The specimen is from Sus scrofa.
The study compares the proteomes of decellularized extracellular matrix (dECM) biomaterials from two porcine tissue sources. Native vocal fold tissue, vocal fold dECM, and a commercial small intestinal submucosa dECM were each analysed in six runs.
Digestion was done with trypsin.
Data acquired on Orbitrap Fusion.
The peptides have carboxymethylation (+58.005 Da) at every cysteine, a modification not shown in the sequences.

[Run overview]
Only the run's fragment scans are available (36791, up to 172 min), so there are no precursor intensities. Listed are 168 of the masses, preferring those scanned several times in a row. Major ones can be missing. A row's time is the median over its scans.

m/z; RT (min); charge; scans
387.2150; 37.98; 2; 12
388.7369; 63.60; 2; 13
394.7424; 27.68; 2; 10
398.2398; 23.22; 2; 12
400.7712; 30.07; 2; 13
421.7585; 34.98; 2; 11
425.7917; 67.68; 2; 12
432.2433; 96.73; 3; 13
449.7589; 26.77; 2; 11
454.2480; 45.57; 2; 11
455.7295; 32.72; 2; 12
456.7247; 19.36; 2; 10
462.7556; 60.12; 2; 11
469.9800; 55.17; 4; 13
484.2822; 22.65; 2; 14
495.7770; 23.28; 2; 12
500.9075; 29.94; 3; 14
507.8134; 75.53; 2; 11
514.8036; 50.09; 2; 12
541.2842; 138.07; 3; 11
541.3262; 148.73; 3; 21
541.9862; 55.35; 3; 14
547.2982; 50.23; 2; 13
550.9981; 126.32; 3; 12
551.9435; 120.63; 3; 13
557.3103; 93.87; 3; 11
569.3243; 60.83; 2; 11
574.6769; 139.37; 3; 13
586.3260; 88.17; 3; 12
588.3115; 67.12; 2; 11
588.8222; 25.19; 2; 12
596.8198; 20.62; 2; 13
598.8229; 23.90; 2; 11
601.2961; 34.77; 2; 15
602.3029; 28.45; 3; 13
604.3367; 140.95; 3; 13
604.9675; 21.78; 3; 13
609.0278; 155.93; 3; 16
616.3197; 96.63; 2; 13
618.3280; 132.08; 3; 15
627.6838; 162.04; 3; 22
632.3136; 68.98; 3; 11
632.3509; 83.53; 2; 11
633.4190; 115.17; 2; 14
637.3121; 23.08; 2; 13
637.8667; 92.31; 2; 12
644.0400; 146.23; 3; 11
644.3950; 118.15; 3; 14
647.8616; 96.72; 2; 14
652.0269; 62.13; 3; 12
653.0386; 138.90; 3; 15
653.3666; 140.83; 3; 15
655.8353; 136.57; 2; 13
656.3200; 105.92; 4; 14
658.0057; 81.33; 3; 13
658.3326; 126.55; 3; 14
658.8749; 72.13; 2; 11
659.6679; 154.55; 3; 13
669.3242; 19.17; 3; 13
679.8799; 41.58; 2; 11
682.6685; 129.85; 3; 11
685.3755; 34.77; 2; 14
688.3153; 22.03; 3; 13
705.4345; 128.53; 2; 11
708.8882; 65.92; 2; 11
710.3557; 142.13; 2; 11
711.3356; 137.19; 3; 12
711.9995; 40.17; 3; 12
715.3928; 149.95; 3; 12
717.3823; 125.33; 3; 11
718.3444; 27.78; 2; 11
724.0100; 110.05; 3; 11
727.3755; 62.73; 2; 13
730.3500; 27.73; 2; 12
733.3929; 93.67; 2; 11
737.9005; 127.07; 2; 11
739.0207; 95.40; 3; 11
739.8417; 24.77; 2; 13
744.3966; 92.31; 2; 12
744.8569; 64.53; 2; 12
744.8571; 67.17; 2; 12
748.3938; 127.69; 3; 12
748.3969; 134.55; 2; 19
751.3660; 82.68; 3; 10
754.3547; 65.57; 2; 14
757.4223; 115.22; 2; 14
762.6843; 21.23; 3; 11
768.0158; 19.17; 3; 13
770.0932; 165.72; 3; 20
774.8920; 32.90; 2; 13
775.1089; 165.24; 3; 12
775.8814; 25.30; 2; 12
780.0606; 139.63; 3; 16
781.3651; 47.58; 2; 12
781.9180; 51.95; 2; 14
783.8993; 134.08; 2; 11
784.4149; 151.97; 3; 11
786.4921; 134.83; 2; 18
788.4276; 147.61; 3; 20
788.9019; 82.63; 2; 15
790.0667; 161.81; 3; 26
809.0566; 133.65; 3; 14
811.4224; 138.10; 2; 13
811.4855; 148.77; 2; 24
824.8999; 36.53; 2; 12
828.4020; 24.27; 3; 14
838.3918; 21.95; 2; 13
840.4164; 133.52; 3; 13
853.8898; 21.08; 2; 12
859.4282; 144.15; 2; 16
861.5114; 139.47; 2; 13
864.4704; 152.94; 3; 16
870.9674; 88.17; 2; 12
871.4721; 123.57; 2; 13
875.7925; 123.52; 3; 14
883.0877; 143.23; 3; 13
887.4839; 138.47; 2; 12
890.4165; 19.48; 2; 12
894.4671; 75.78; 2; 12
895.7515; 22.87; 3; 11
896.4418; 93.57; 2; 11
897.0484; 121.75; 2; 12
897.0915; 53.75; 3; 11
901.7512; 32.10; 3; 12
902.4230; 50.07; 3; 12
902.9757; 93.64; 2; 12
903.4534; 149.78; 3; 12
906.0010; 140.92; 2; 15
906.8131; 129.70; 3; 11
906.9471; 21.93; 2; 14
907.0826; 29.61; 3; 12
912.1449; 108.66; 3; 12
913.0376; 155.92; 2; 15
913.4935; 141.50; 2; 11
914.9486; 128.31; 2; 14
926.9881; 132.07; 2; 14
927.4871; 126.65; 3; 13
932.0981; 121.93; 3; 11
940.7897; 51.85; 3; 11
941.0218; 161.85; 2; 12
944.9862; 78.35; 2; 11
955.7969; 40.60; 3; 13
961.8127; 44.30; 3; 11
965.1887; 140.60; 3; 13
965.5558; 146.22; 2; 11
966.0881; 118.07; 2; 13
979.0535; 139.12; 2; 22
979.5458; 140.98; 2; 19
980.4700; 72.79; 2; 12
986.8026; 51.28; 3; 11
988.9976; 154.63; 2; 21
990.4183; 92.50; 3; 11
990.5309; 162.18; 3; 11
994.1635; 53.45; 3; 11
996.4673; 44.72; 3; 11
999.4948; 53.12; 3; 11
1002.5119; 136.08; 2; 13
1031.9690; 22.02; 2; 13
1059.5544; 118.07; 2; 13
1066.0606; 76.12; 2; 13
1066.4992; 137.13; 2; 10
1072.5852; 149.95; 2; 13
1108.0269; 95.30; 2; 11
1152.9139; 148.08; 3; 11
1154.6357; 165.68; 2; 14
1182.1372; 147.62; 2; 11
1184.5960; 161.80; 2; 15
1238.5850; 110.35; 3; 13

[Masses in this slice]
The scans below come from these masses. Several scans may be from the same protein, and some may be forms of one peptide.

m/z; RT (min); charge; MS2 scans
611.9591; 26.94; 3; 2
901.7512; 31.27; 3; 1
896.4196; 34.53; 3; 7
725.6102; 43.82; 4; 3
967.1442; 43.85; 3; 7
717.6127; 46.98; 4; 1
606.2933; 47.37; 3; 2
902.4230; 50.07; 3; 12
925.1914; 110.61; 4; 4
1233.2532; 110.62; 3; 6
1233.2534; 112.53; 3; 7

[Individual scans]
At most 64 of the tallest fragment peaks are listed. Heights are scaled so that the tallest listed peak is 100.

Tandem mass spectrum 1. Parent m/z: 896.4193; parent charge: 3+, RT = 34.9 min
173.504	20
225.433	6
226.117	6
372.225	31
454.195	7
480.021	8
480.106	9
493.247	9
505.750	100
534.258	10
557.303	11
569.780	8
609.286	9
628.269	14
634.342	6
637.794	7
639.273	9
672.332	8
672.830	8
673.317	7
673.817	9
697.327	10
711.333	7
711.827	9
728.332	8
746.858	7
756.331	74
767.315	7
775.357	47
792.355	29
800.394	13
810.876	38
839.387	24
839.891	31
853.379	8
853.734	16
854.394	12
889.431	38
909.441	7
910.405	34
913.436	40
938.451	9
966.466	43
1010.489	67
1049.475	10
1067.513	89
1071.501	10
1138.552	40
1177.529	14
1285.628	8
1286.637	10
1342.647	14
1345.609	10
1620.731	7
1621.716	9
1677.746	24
Peak labels: 226.117 is QP internal, 372.225 is y4, 454.195 is PP[Oxidation]GAD internal, 505.750 is y11^2, 534.258 is y12^2, 557.303 is y6, 569.780 is y13^2, 609.286 is b7-H2O, 628.269 is P[Oxidation]GDRGE internal, 637.794 is b14^2, 672.332 is y7, 673.317 is b15^2, 673.817 is b15^2+i, 728.332 is a8, 746.858 is y17-H2O^2, 756.331 is b8, 775.357 is b17^2, 800.394 is y9, 810.876 is b18^2, 839.387 is b19^2, 839.891 is b19^2+i, 853.379 is b9, 853.734 is y28^3, 889.431 is y20^2, 909.441 is y21-NH3^2, 910.405 is b10, 913.436 is y10, 966.466 is y22^2, 1010.489 is y11, 1067.513 is y12, 1138.552 is y13, 1177.529 is b13, 1285.628 is y14, 1286.637 is y14+i, 1342.647 is y15, 1345.609 is b15, 1620.731 is b18, 1677.746 is b19
Shortlist:
  GAP[Oxidation]GDRGEPGPP[Oxidation]GPAGFAGPP[Oxidation]GADGQPGAK, more likely than not
Protein: Collagen type I alpha 1 chain (COL1A1, A0A8D1NJM6), if the peptide is right

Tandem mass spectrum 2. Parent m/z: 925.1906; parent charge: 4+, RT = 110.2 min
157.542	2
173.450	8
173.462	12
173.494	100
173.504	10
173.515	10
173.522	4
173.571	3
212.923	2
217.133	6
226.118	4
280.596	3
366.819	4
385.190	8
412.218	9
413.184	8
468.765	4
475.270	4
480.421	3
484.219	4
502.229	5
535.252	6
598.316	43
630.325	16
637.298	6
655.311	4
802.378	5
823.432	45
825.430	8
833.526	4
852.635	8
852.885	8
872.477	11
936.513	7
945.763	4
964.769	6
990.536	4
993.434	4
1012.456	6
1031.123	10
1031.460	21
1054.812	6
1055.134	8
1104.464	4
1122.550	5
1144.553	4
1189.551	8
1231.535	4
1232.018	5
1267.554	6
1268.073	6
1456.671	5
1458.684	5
Peak labels: 226.118 is AGP internal, 412.218 is y7^2, 468.765 is y8^2, 535.252 is PP[Oxidation]GPP[Oxidation]G internal, 598.316 is y5, 637.298 is b8-H2O, 655.311 is b8, 823.432 is y7, 936.513 is y8, 1189.551 is b14, 1456.671 is b17
Shortlist:
  TGDAGPVGPP[Oxidation]GPP[Oxidation]GP[Oxidation]PGP[Oxidation]PGPPSGGFDFSFLPQPPQEK, less likely
  TGDAGPVGP[Oxidation]P[Oxidation]GPPGPP[Oxidation]GP[Oxidation]PGPPSGGFDFSFLPQPPQEK, less likely
  TGDAGPVGP[Oxidation]P[Oxidation]GPPGP[Oxidation]PGPP[Oxidation]GPPSGGFDFSFLPQPPQEK, less likely
Protein: Collagen type I alpha 1 chain (COL1A1, A0A8D1NJM6), if the peptide is right

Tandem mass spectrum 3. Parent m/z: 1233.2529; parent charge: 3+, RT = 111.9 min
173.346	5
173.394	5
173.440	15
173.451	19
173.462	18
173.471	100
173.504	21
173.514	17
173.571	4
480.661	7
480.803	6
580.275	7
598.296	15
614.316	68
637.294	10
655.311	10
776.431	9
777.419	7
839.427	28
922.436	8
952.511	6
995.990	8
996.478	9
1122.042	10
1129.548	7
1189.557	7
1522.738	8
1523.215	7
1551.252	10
Peak labels: 580.275 is b7-H2O, 598.296 is b7, 614.316 is y5, 637.294 is b8-H2O, 655.311 is b8, 839.427 is y7, 922.436 is b11, 952.511 is y8, 995.990 is y18^2, 1129.548 is y21^2, 1189.557 is b14
Shortlist:
  TGDAGPVGPP[Oxidation]GP[Oxidation]PGPPGP[Oxidation]PGPPSGGFDFSFLPQP[Oxidation]PQEK, less likely
  TGDAGPVGP[Oxidation]PGPP[Oxidation]GPPGP[Oxidation]PGPPSGGFDFSFLPQP[Oxidation]PQEK, less likely
  TGDAGPVGP[Oxidation]PGP[Oxidation]PGPPGPP[Oxidation]GPPSGGFDFSFLPQP[Oxidation]PQEK, less likely
Protein: Collagen type I alpha 1 chain (COL1A1, A0A8D1NJM6), if the peptide is right

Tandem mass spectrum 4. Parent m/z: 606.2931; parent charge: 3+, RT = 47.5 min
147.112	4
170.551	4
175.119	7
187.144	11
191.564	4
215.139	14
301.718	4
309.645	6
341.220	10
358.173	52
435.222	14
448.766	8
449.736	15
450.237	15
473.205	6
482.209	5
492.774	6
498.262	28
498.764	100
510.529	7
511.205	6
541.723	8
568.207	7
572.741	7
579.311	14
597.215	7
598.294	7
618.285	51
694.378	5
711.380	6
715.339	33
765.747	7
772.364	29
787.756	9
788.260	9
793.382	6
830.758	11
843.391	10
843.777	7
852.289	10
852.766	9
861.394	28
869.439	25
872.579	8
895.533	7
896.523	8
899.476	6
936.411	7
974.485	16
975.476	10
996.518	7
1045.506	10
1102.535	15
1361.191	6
Peak labels: 175.119 is y1, 309.645 is y6^2, 358.173 is y7^2, 618.285 is y6, 715.339 is y7, 772.364 is y8, 843.391 is y9, 861.394 is b10, 974.485 is b11, 1045.506 is b12, 1102.535 is b13
Shortlist:
  GPPGPMGPP[Oxidation]GLAGPP[Oxidation]GESGR, less likely
  GPP[Oxidation]GPMGPPGLAGPP[Oxidation]GESGR, less likely
Protein: Collagen type I alpha 1 chain (COL1A1, A0A8D1NJM6), if the peptide is right

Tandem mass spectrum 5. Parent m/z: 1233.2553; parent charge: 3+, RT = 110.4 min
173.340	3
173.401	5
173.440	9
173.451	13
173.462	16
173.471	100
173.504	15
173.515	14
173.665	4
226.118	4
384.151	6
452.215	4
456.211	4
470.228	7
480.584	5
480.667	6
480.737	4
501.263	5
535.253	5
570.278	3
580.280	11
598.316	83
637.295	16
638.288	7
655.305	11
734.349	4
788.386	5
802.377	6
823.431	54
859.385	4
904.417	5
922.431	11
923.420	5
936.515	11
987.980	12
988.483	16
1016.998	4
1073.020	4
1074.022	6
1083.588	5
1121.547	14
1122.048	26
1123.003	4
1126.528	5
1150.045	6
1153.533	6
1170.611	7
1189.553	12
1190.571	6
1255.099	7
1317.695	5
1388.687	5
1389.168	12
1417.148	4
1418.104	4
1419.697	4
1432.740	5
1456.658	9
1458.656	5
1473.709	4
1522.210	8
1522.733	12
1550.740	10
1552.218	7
Peak labels: 226.118 is PQ internal, 384.151 is b5-H2O, 452.215 is PPQE internal, 501.263 is y4, 535.253 is PP[Oxidation]GPP[Oxidation]G internal, 580.280 is b7-H2O, 598.316 is y5, 637.295 is b8-H2O, 655.305 is b8, 734.349 is b9-H2O, 823.431 is y7, 904.417 is b11-H2O, 922.431 is b11, 936.515 is y8, 987.980 is y18^2, 988.483 is y18^2+i, 1073.020 is y20^2, 1083.588 is y9, 1121.547 is y21^2, 1122.048 is y21^2+i, 1150.045 is y22^2, 1170.611 is y10, 1189.553 is b14, 1255.099 is y24^2, 1317.695 is y11, 1388.687 is y27^2, 1456.658 is b17, 1473.709 is y29^2, 1522.210 is y30^2, 1550.740 is y31^2
Shortlist:
  TGDAGPVGPP[Oxidation]GPP[Oxidation]GP[Oxidation]PGPP[Oxidation]GPPSGGFDFSFLPQPPQEK, less likely
  TGDAGPVGPP[Oxidation]GP[Oxidation]PGPP[Oxidation]GPP[Oxidation]GPPSGGFDFSFLPQPPQEK, less likely
Protein: Collagen type I alpha 1 chain (COL1A1, A0A8D1NJM6), if the peptide is right

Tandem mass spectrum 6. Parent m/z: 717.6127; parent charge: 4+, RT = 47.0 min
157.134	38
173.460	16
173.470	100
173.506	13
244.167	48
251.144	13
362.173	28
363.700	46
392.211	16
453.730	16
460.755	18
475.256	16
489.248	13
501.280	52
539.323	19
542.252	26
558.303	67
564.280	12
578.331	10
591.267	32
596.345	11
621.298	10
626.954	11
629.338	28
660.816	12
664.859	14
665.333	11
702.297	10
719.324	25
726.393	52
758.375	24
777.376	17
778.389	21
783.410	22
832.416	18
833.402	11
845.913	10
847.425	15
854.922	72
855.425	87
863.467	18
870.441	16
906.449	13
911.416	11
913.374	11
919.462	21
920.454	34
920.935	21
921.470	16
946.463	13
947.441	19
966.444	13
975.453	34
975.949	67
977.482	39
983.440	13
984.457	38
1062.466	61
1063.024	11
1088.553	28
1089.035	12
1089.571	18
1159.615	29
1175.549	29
Peak labels: 244.167 is a3, 251.144 is y5^2, 363.700 is y8^2, 392.211 is y9^2, 501.280 is y5, 539.323 is b6, 558.303 is y6, 578.331 is b7-H2O, 596.345 is b7, 629.338 is y7, 726.393 is y8, 783.410 is y9, 845.913 is y19-H2O^2, 854.922 is y19^2, 855.425 is y19^2+i, 863.467 is b10, 870.441 is y10, 1063.024 is b25-NH3^2, 1159.615 is b14
Shortlist:
  GLTGPIGPP[Oxidation]GPAGAPGDKGETGPSGPAGPTGAR, less likely
Protein: Collagen type I alpha 1 chain (COL1A1, A0A8D1NJM6), if the peptide is right

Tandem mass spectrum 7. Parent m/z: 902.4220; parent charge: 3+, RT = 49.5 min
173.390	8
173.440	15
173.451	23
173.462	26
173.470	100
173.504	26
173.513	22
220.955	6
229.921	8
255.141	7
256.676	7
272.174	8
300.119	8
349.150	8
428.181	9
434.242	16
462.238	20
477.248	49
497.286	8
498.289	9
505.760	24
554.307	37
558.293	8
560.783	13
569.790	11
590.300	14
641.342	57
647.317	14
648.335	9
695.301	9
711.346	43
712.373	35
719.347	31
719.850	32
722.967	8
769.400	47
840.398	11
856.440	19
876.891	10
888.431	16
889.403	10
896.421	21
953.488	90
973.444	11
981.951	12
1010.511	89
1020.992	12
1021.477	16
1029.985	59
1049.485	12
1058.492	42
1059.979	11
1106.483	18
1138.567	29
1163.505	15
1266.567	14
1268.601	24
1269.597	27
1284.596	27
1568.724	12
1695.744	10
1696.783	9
Peak labels: 272.174 is y2, 300.119 is P[Oxidation]GE internal, 349.150 is b4, 428.181 is P[Oxidation]GEQ internal, 434.242 is a5, 462.238 is b5, 477.248 is y11^2, 497.286 is y5, 505.760 is y12^2, 554.307 is y6, 560.783 is y13-H2O^2, 569.790 is y13^2, 590.300 is b6, 641.342 is y7, 647.317 is b7, 712.373 is y8, 719.347 is y16^2, 719.850 is y16^2+i, 769.400 is y9, 840.398 is b9-NH3, 856.440 is y10, 896.421 is y20^2, 953.488 is y11, 1010.511 is y12, 1020.992 is y23-H2O^2, 1021.477 is y23-NH3^2, 1029.985 is y23^2, 1049.485 is y24-H2O^2, 1058.492 is y24^2, 1138.567 is y13, 1268.601 is b14, 1269.597 is b14+i
Shortlist:
  GFSGLQGPP[Oxidation]GPP[Oxidation]GSP[Oxidation]GEQGPSGASGPAGPR, about even
  GFSGLQGPP[Oxidation]GP[Oxidation]P[Oxidation]GSPGEQGPSGASGPAGPR, less likely
  GFSGLQGP[Oxidation]P[Oxidation]GPP[Oxidation]GSPGEQGPSGASGPAGPR, less likely
Protein: Collagen type I alpha 1 chain (COL1A1, A0A8D1NJM6), if the peptide is right

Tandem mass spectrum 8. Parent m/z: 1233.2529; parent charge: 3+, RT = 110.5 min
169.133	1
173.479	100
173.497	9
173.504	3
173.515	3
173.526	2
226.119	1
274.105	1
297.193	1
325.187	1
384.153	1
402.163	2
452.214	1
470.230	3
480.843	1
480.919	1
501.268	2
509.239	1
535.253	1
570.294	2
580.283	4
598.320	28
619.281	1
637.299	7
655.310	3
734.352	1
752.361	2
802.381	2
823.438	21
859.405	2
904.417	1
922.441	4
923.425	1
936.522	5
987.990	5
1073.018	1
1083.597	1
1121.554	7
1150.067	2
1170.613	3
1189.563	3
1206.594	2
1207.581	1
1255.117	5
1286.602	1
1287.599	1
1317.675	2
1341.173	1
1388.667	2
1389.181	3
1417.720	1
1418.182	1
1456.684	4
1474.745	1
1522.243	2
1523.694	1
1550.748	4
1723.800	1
Peak labels: 226.119 is PQ internal, 274.105 is b3, 325.187 is AGPV internal, 384.153 is b5-H2O, 402.163 is b5, 452.214 is PPQE internal, 501.268 is y4, 509.239 is P[Oxidation]GPPSG internal, 535.253 is PP[Oxidation]GPP[Oxidation]G internal, 580.283 is b7-H2O, 598.320 is y5, 637.299 is b8-H2O, 655.310 is b8, 734.352 is b9-H2O, 752.361 is b9, 823.438 is y7, 904.417 is b11-H2O, 922.441 is b11, 936.522 is y8, 987.990 is y18^2, 1073.018 is y20^2, 1083.597 is y9, 1121.554 is y21^2, 1150.067 is y22^2, 1170.613 is y10, 1189.563 is b14, 1206.594 is y23^2, 1255.117 is y24^2, 1286.602 is b15, 1287.599 is b15+i, 1317.675 is y11, 1388.667 is y27^2, 1456.684 is b17, 1522.243 is y30^2, 1550.748 is y31^2, 1723.800 is b20
Shortlist:
  TGDAGPVGPP[Oxidation]GPP[Oxidation]GPP[Oxidation]GPP[Oxidation]GPPSGGFDFSFLPQPPQEK, more likely than not
Protein: Collagen type I alpha 1 chain (COL1A1, A0A8D1NJM6), if the peptide is right

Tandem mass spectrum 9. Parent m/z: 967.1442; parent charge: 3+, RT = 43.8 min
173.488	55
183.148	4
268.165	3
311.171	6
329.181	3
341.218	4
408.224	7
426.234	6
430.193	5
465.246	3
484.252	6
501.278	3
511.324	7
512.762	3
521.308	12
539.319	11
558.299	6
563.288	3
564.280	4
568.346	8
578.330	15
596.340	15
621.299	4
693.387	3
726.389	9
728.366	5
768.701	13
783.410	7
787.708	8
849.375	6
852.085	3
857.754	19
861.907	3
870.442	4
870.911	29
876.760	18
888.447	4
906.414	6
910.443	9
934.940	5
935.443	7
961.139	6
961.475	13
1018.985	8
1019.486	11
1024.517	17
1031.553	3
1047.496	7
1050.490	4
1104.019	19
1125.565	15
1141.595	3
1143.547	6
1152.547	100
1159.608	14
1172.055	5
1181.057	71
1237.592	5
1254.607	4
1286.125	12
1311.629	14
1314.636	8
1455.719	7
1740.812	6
Peak labels: no assignments
Shortlist: unknown

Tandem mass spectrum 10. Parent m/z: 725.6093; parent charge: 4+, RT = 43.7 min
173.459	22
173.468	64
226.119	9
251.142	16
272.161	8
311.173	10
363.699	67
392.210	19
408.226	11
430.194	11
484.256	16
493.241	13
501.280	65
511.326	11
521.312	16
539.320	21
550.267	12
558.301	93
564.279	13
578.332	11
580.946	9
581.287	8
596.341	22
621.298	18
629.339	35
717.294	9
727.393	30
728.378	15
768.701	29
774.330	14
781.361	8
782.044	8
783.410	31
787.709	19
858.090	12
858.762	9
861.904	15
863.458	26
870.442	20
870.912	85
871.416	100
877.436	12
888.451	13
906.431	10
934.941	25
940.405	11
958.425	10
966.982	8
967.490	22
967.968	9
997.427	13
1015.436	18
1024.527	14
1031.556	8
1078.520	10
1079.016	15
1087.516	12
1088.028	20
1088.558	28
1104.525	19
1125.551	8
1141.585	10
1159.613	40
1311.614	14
Peak labels: no assignments
Shortlist: unassigned

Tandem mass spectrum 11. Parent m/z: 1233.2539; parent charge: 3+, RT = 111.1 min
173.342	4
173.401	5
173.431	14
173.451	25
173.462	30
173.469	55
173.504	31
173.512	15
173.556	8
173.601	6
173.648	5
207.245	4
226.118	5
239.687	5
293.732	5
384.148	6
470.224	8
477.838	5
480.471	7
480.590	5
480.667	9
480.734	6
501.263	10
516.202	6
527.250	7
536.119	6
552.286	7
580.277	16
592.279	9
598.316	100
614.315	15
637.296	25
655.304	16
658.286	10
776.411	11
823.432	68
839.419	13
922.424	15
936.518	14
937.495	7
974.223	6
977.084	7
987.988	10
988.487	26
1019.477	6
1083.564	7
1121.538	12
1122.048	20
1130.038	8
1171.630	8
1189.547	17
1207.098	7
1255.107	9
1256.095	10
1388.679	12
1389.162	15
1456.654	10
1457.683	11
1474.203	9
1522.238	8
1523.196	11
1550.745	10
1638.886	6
Peak labels: 226.118 is PQ internal, 384.148 is b5-H2O, 501.263 is y4, 580.277 is b7-H2O, 598.316 is y5, 637.296 is b8-H2O, 655.304 is b8, 823.432 is y7, 922.424 is b11, 936.518 is y8, 987.988 is y18^2, 1019.477 is b12, 1083.564 is y9, 1121.538 is y21^2, 1122.048 is y21^2+i, 1189.547 is b14, 1255.107 is y24^2, 1388.679 is y27^2, 1456.654 is b17, 1522.238 is y30^2, 1550.745 is y31^2
Shortlist:
  TGDAGPVGPP[Oxidation]GPP[Oxidation]GP[Oxidation]PGP[Oxidation]PGPPSGGFDFSFLPQPPQEK, less likely
  TGDAGPVGP[Oxidation]PGPP[Oxidation]GPP[Oxidation]GP[Oxidation]PGPPSGGFDFSFLPQPPQEK, less likely
  TGDAGPVGP[Oxidation]PGPP[Oxidation]GP[Oxidation]PGPP[Oxidation]GPPSGGFDFSFLPQPPQEK, less likely
Protein: Collagen type I alpha 1 chain (COL1A1, A0A8D1NJM6), if the peptide is right

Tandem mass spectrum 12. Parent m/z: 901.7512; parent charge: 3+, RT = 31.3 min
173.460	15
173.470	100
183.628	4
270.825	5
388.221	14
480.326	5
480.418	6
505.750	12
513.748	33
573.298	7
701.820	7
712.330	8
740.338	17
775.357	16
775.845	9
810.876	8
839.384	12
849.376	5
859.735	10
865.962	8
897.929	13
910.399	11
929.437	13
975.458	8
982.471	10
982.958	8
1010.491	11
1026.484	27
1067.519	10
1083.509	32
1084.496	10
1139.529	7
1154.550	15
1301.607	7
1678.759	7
Peak labels: 388.221 is y4, 513.748 is y11^2, 573.298 is y6, 701.820 is b16^2, 740.338 is b8, 775.357 is b17^2, 810.876 is b18^2, 839.384 is b19^2, 910.399 is b10, 929.437 is y10, 982.471 is y22^2, 1026.484 is y11, 1083.509 is y12, 1154.550 is y13, 1301.607 is y14, 1678.759 is y19-H2O
Shortlist:
  GAPGDRGEP[Oxidation]GPP[Oxidation]GPAGFAGPP[Oxidation]GADGQP[Oxidation]GAK, less likely
Protein: Collagen type I alpha 1 chain (COL1A1, A0A8D1NJM6), if the peptide is right

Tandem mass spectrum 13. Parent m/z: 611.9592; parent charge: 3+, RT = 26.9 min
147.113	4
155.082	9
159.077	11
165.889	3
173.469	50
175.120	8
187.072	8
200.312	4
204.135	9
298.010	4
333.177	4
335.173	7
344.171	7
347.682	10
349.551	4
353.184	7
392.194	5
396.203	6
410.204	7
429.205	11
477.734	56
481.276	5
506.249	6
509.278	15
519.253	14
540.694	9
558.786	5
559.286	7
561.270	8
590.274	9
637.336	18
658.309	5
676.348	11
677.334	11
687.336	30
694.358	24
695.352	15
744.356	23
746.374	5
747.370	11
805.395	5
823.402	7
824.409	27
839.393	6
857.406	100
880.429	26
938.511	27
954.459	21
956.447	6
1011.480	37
Peak labels: 147.113 is y1, 155.082 is PG internal, 159.077 is a2, 187.072 is b2, 204.135 is y2, 333.177 is y3, 344.171 is y7^2, 353.184 is PGPT internal, 410.204 is PGPTG internal, 429.205 is y9^2, 477.734 is y10^2, 506.249 is y11^2, 509.278 is PGPTGV internal, 561.270 is y12-H2O^2, 590.274 is y6, 677.334 is b8-H2O, 687.336 is y7, 744.356 is y8, 747.370 is y16^2, 805.395 is b9-H2O, 823.402 is b9, 824.409 is y18^2, 839.393 is y9-H2O, 857.406 is y9, 880.429 is b10, 954.459 is y10, 1011.480 is y11
Shortlist:
  GEPGPTGVQGPP[Oxidation]GPAGEEGK, highly likely
Protein: Collagen type I alpha 1 chain (COL1A1, A0A8D1NJM6)

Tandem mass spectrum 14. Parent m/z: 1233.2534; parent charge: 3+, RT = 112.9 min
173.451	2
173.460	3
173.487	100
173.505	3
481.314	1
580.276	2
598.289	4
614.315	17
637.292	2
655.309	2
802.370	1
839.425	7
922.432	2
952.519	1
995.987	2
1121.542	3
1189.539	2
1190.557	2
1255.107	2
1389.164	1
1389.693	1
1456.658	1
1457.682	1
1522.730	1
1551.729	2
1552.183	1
Peak labels: 580.276 is b7-H2O, 598.289 is b7, 614.315 is y5, 637.292 is b8-H2O, 655.309 is b8, 839.425 is y7, 922.432 is b11, 952.519 is y8, 995.987 is y18^2, 1121.542 is y21^2, 1189.539 is b14, 1255.107 is y24^2, 1456.658 is b17
Shortlist:
  TGDAGPVGPP[Oxidation]GP[Oxidation]PGP[Oxidation]PGPPGPPSGGFDFSFLPQP[Oxidation]PQEK, less likely
  TGDAGPVGP[Oxidation]PGPP[Oxidation]GP[Oxidation]PGPPGPPSGGFDFSFLPQP[Oxidation]PQEK, less likely
  TGDAGPVGP[Oxidation]PGP[Oxidation]PGPP[Oxidation]GPPGPPSGGFDFSFLPQP[Oxidation]PQEK, less likely
Protein: Collagen type I alpha 1 chain (COL1A1, A0A8D1NJM6), if the peptide is right

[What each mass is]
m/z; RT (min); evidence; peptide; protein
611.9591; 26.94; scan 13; GEPGPTGVQGPP[Oxidation]GPAGEEGK; COL1A1
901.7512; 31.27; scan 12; GAPGDRGEP[Oxidation]GPP[Oxidation]GPAGFAGPP[Oxidation]GADGQP[Oxidation]GAK (only a guess); COL1A1, if the peptide is right
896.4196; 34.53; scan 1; GAP[Oxidation]GDRGEPGPP[Oxidation]GPAGFAGPP[Oxidation]GADGQPGAK (uncertain); COL1A1, if the peptide is right
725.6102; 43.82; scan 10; unassigned; -
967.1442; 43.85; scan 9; unassigned; -
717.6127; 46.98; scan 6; GLTGPIGPP[Oxidation]GPAGAPGDKGETGPSGPAGPTGAR (only a guess); COL1A1, if the peptide is right
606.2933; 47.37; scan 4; GPPGPMGPP[Oxidation]GLAGPP[Oxidation]GESGR (only a guess); COL1A1, if the peptide is right
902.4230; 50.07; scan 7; GFSGLQGPP[Oxidation]GPP[Oxidation]GSP[Oxidation]GEQGPSGASGPAGPR (only a guess); COL1A1, if the peptide is right
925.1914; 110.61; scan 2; TGDAGPVGPP[Oxidation]GPP[Oxidation]GP[Oxidation]PGP[Oxidation]PGPPSGGFDFSFLPQPPQEK (only a guess); COL1A1, if the peptide is right
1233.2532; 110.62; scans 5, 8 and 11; TGDAGPVGPP[Oxidation]GPP[Oxidation]GPP[Oxidation]GPP[Oxidation]GPPSGGFDFSFLPQPPQEK (uncertain); COL1A1, if the peptide is right
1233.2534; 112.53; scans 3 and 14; TGDAGPVGPP[Oxidation]GP[Oxidation]PGP[Oxidation]PGPPGPPSGGFDFSFLPQP[Oxidation]PQEK (only a guess); COL1A1, if the peptide is right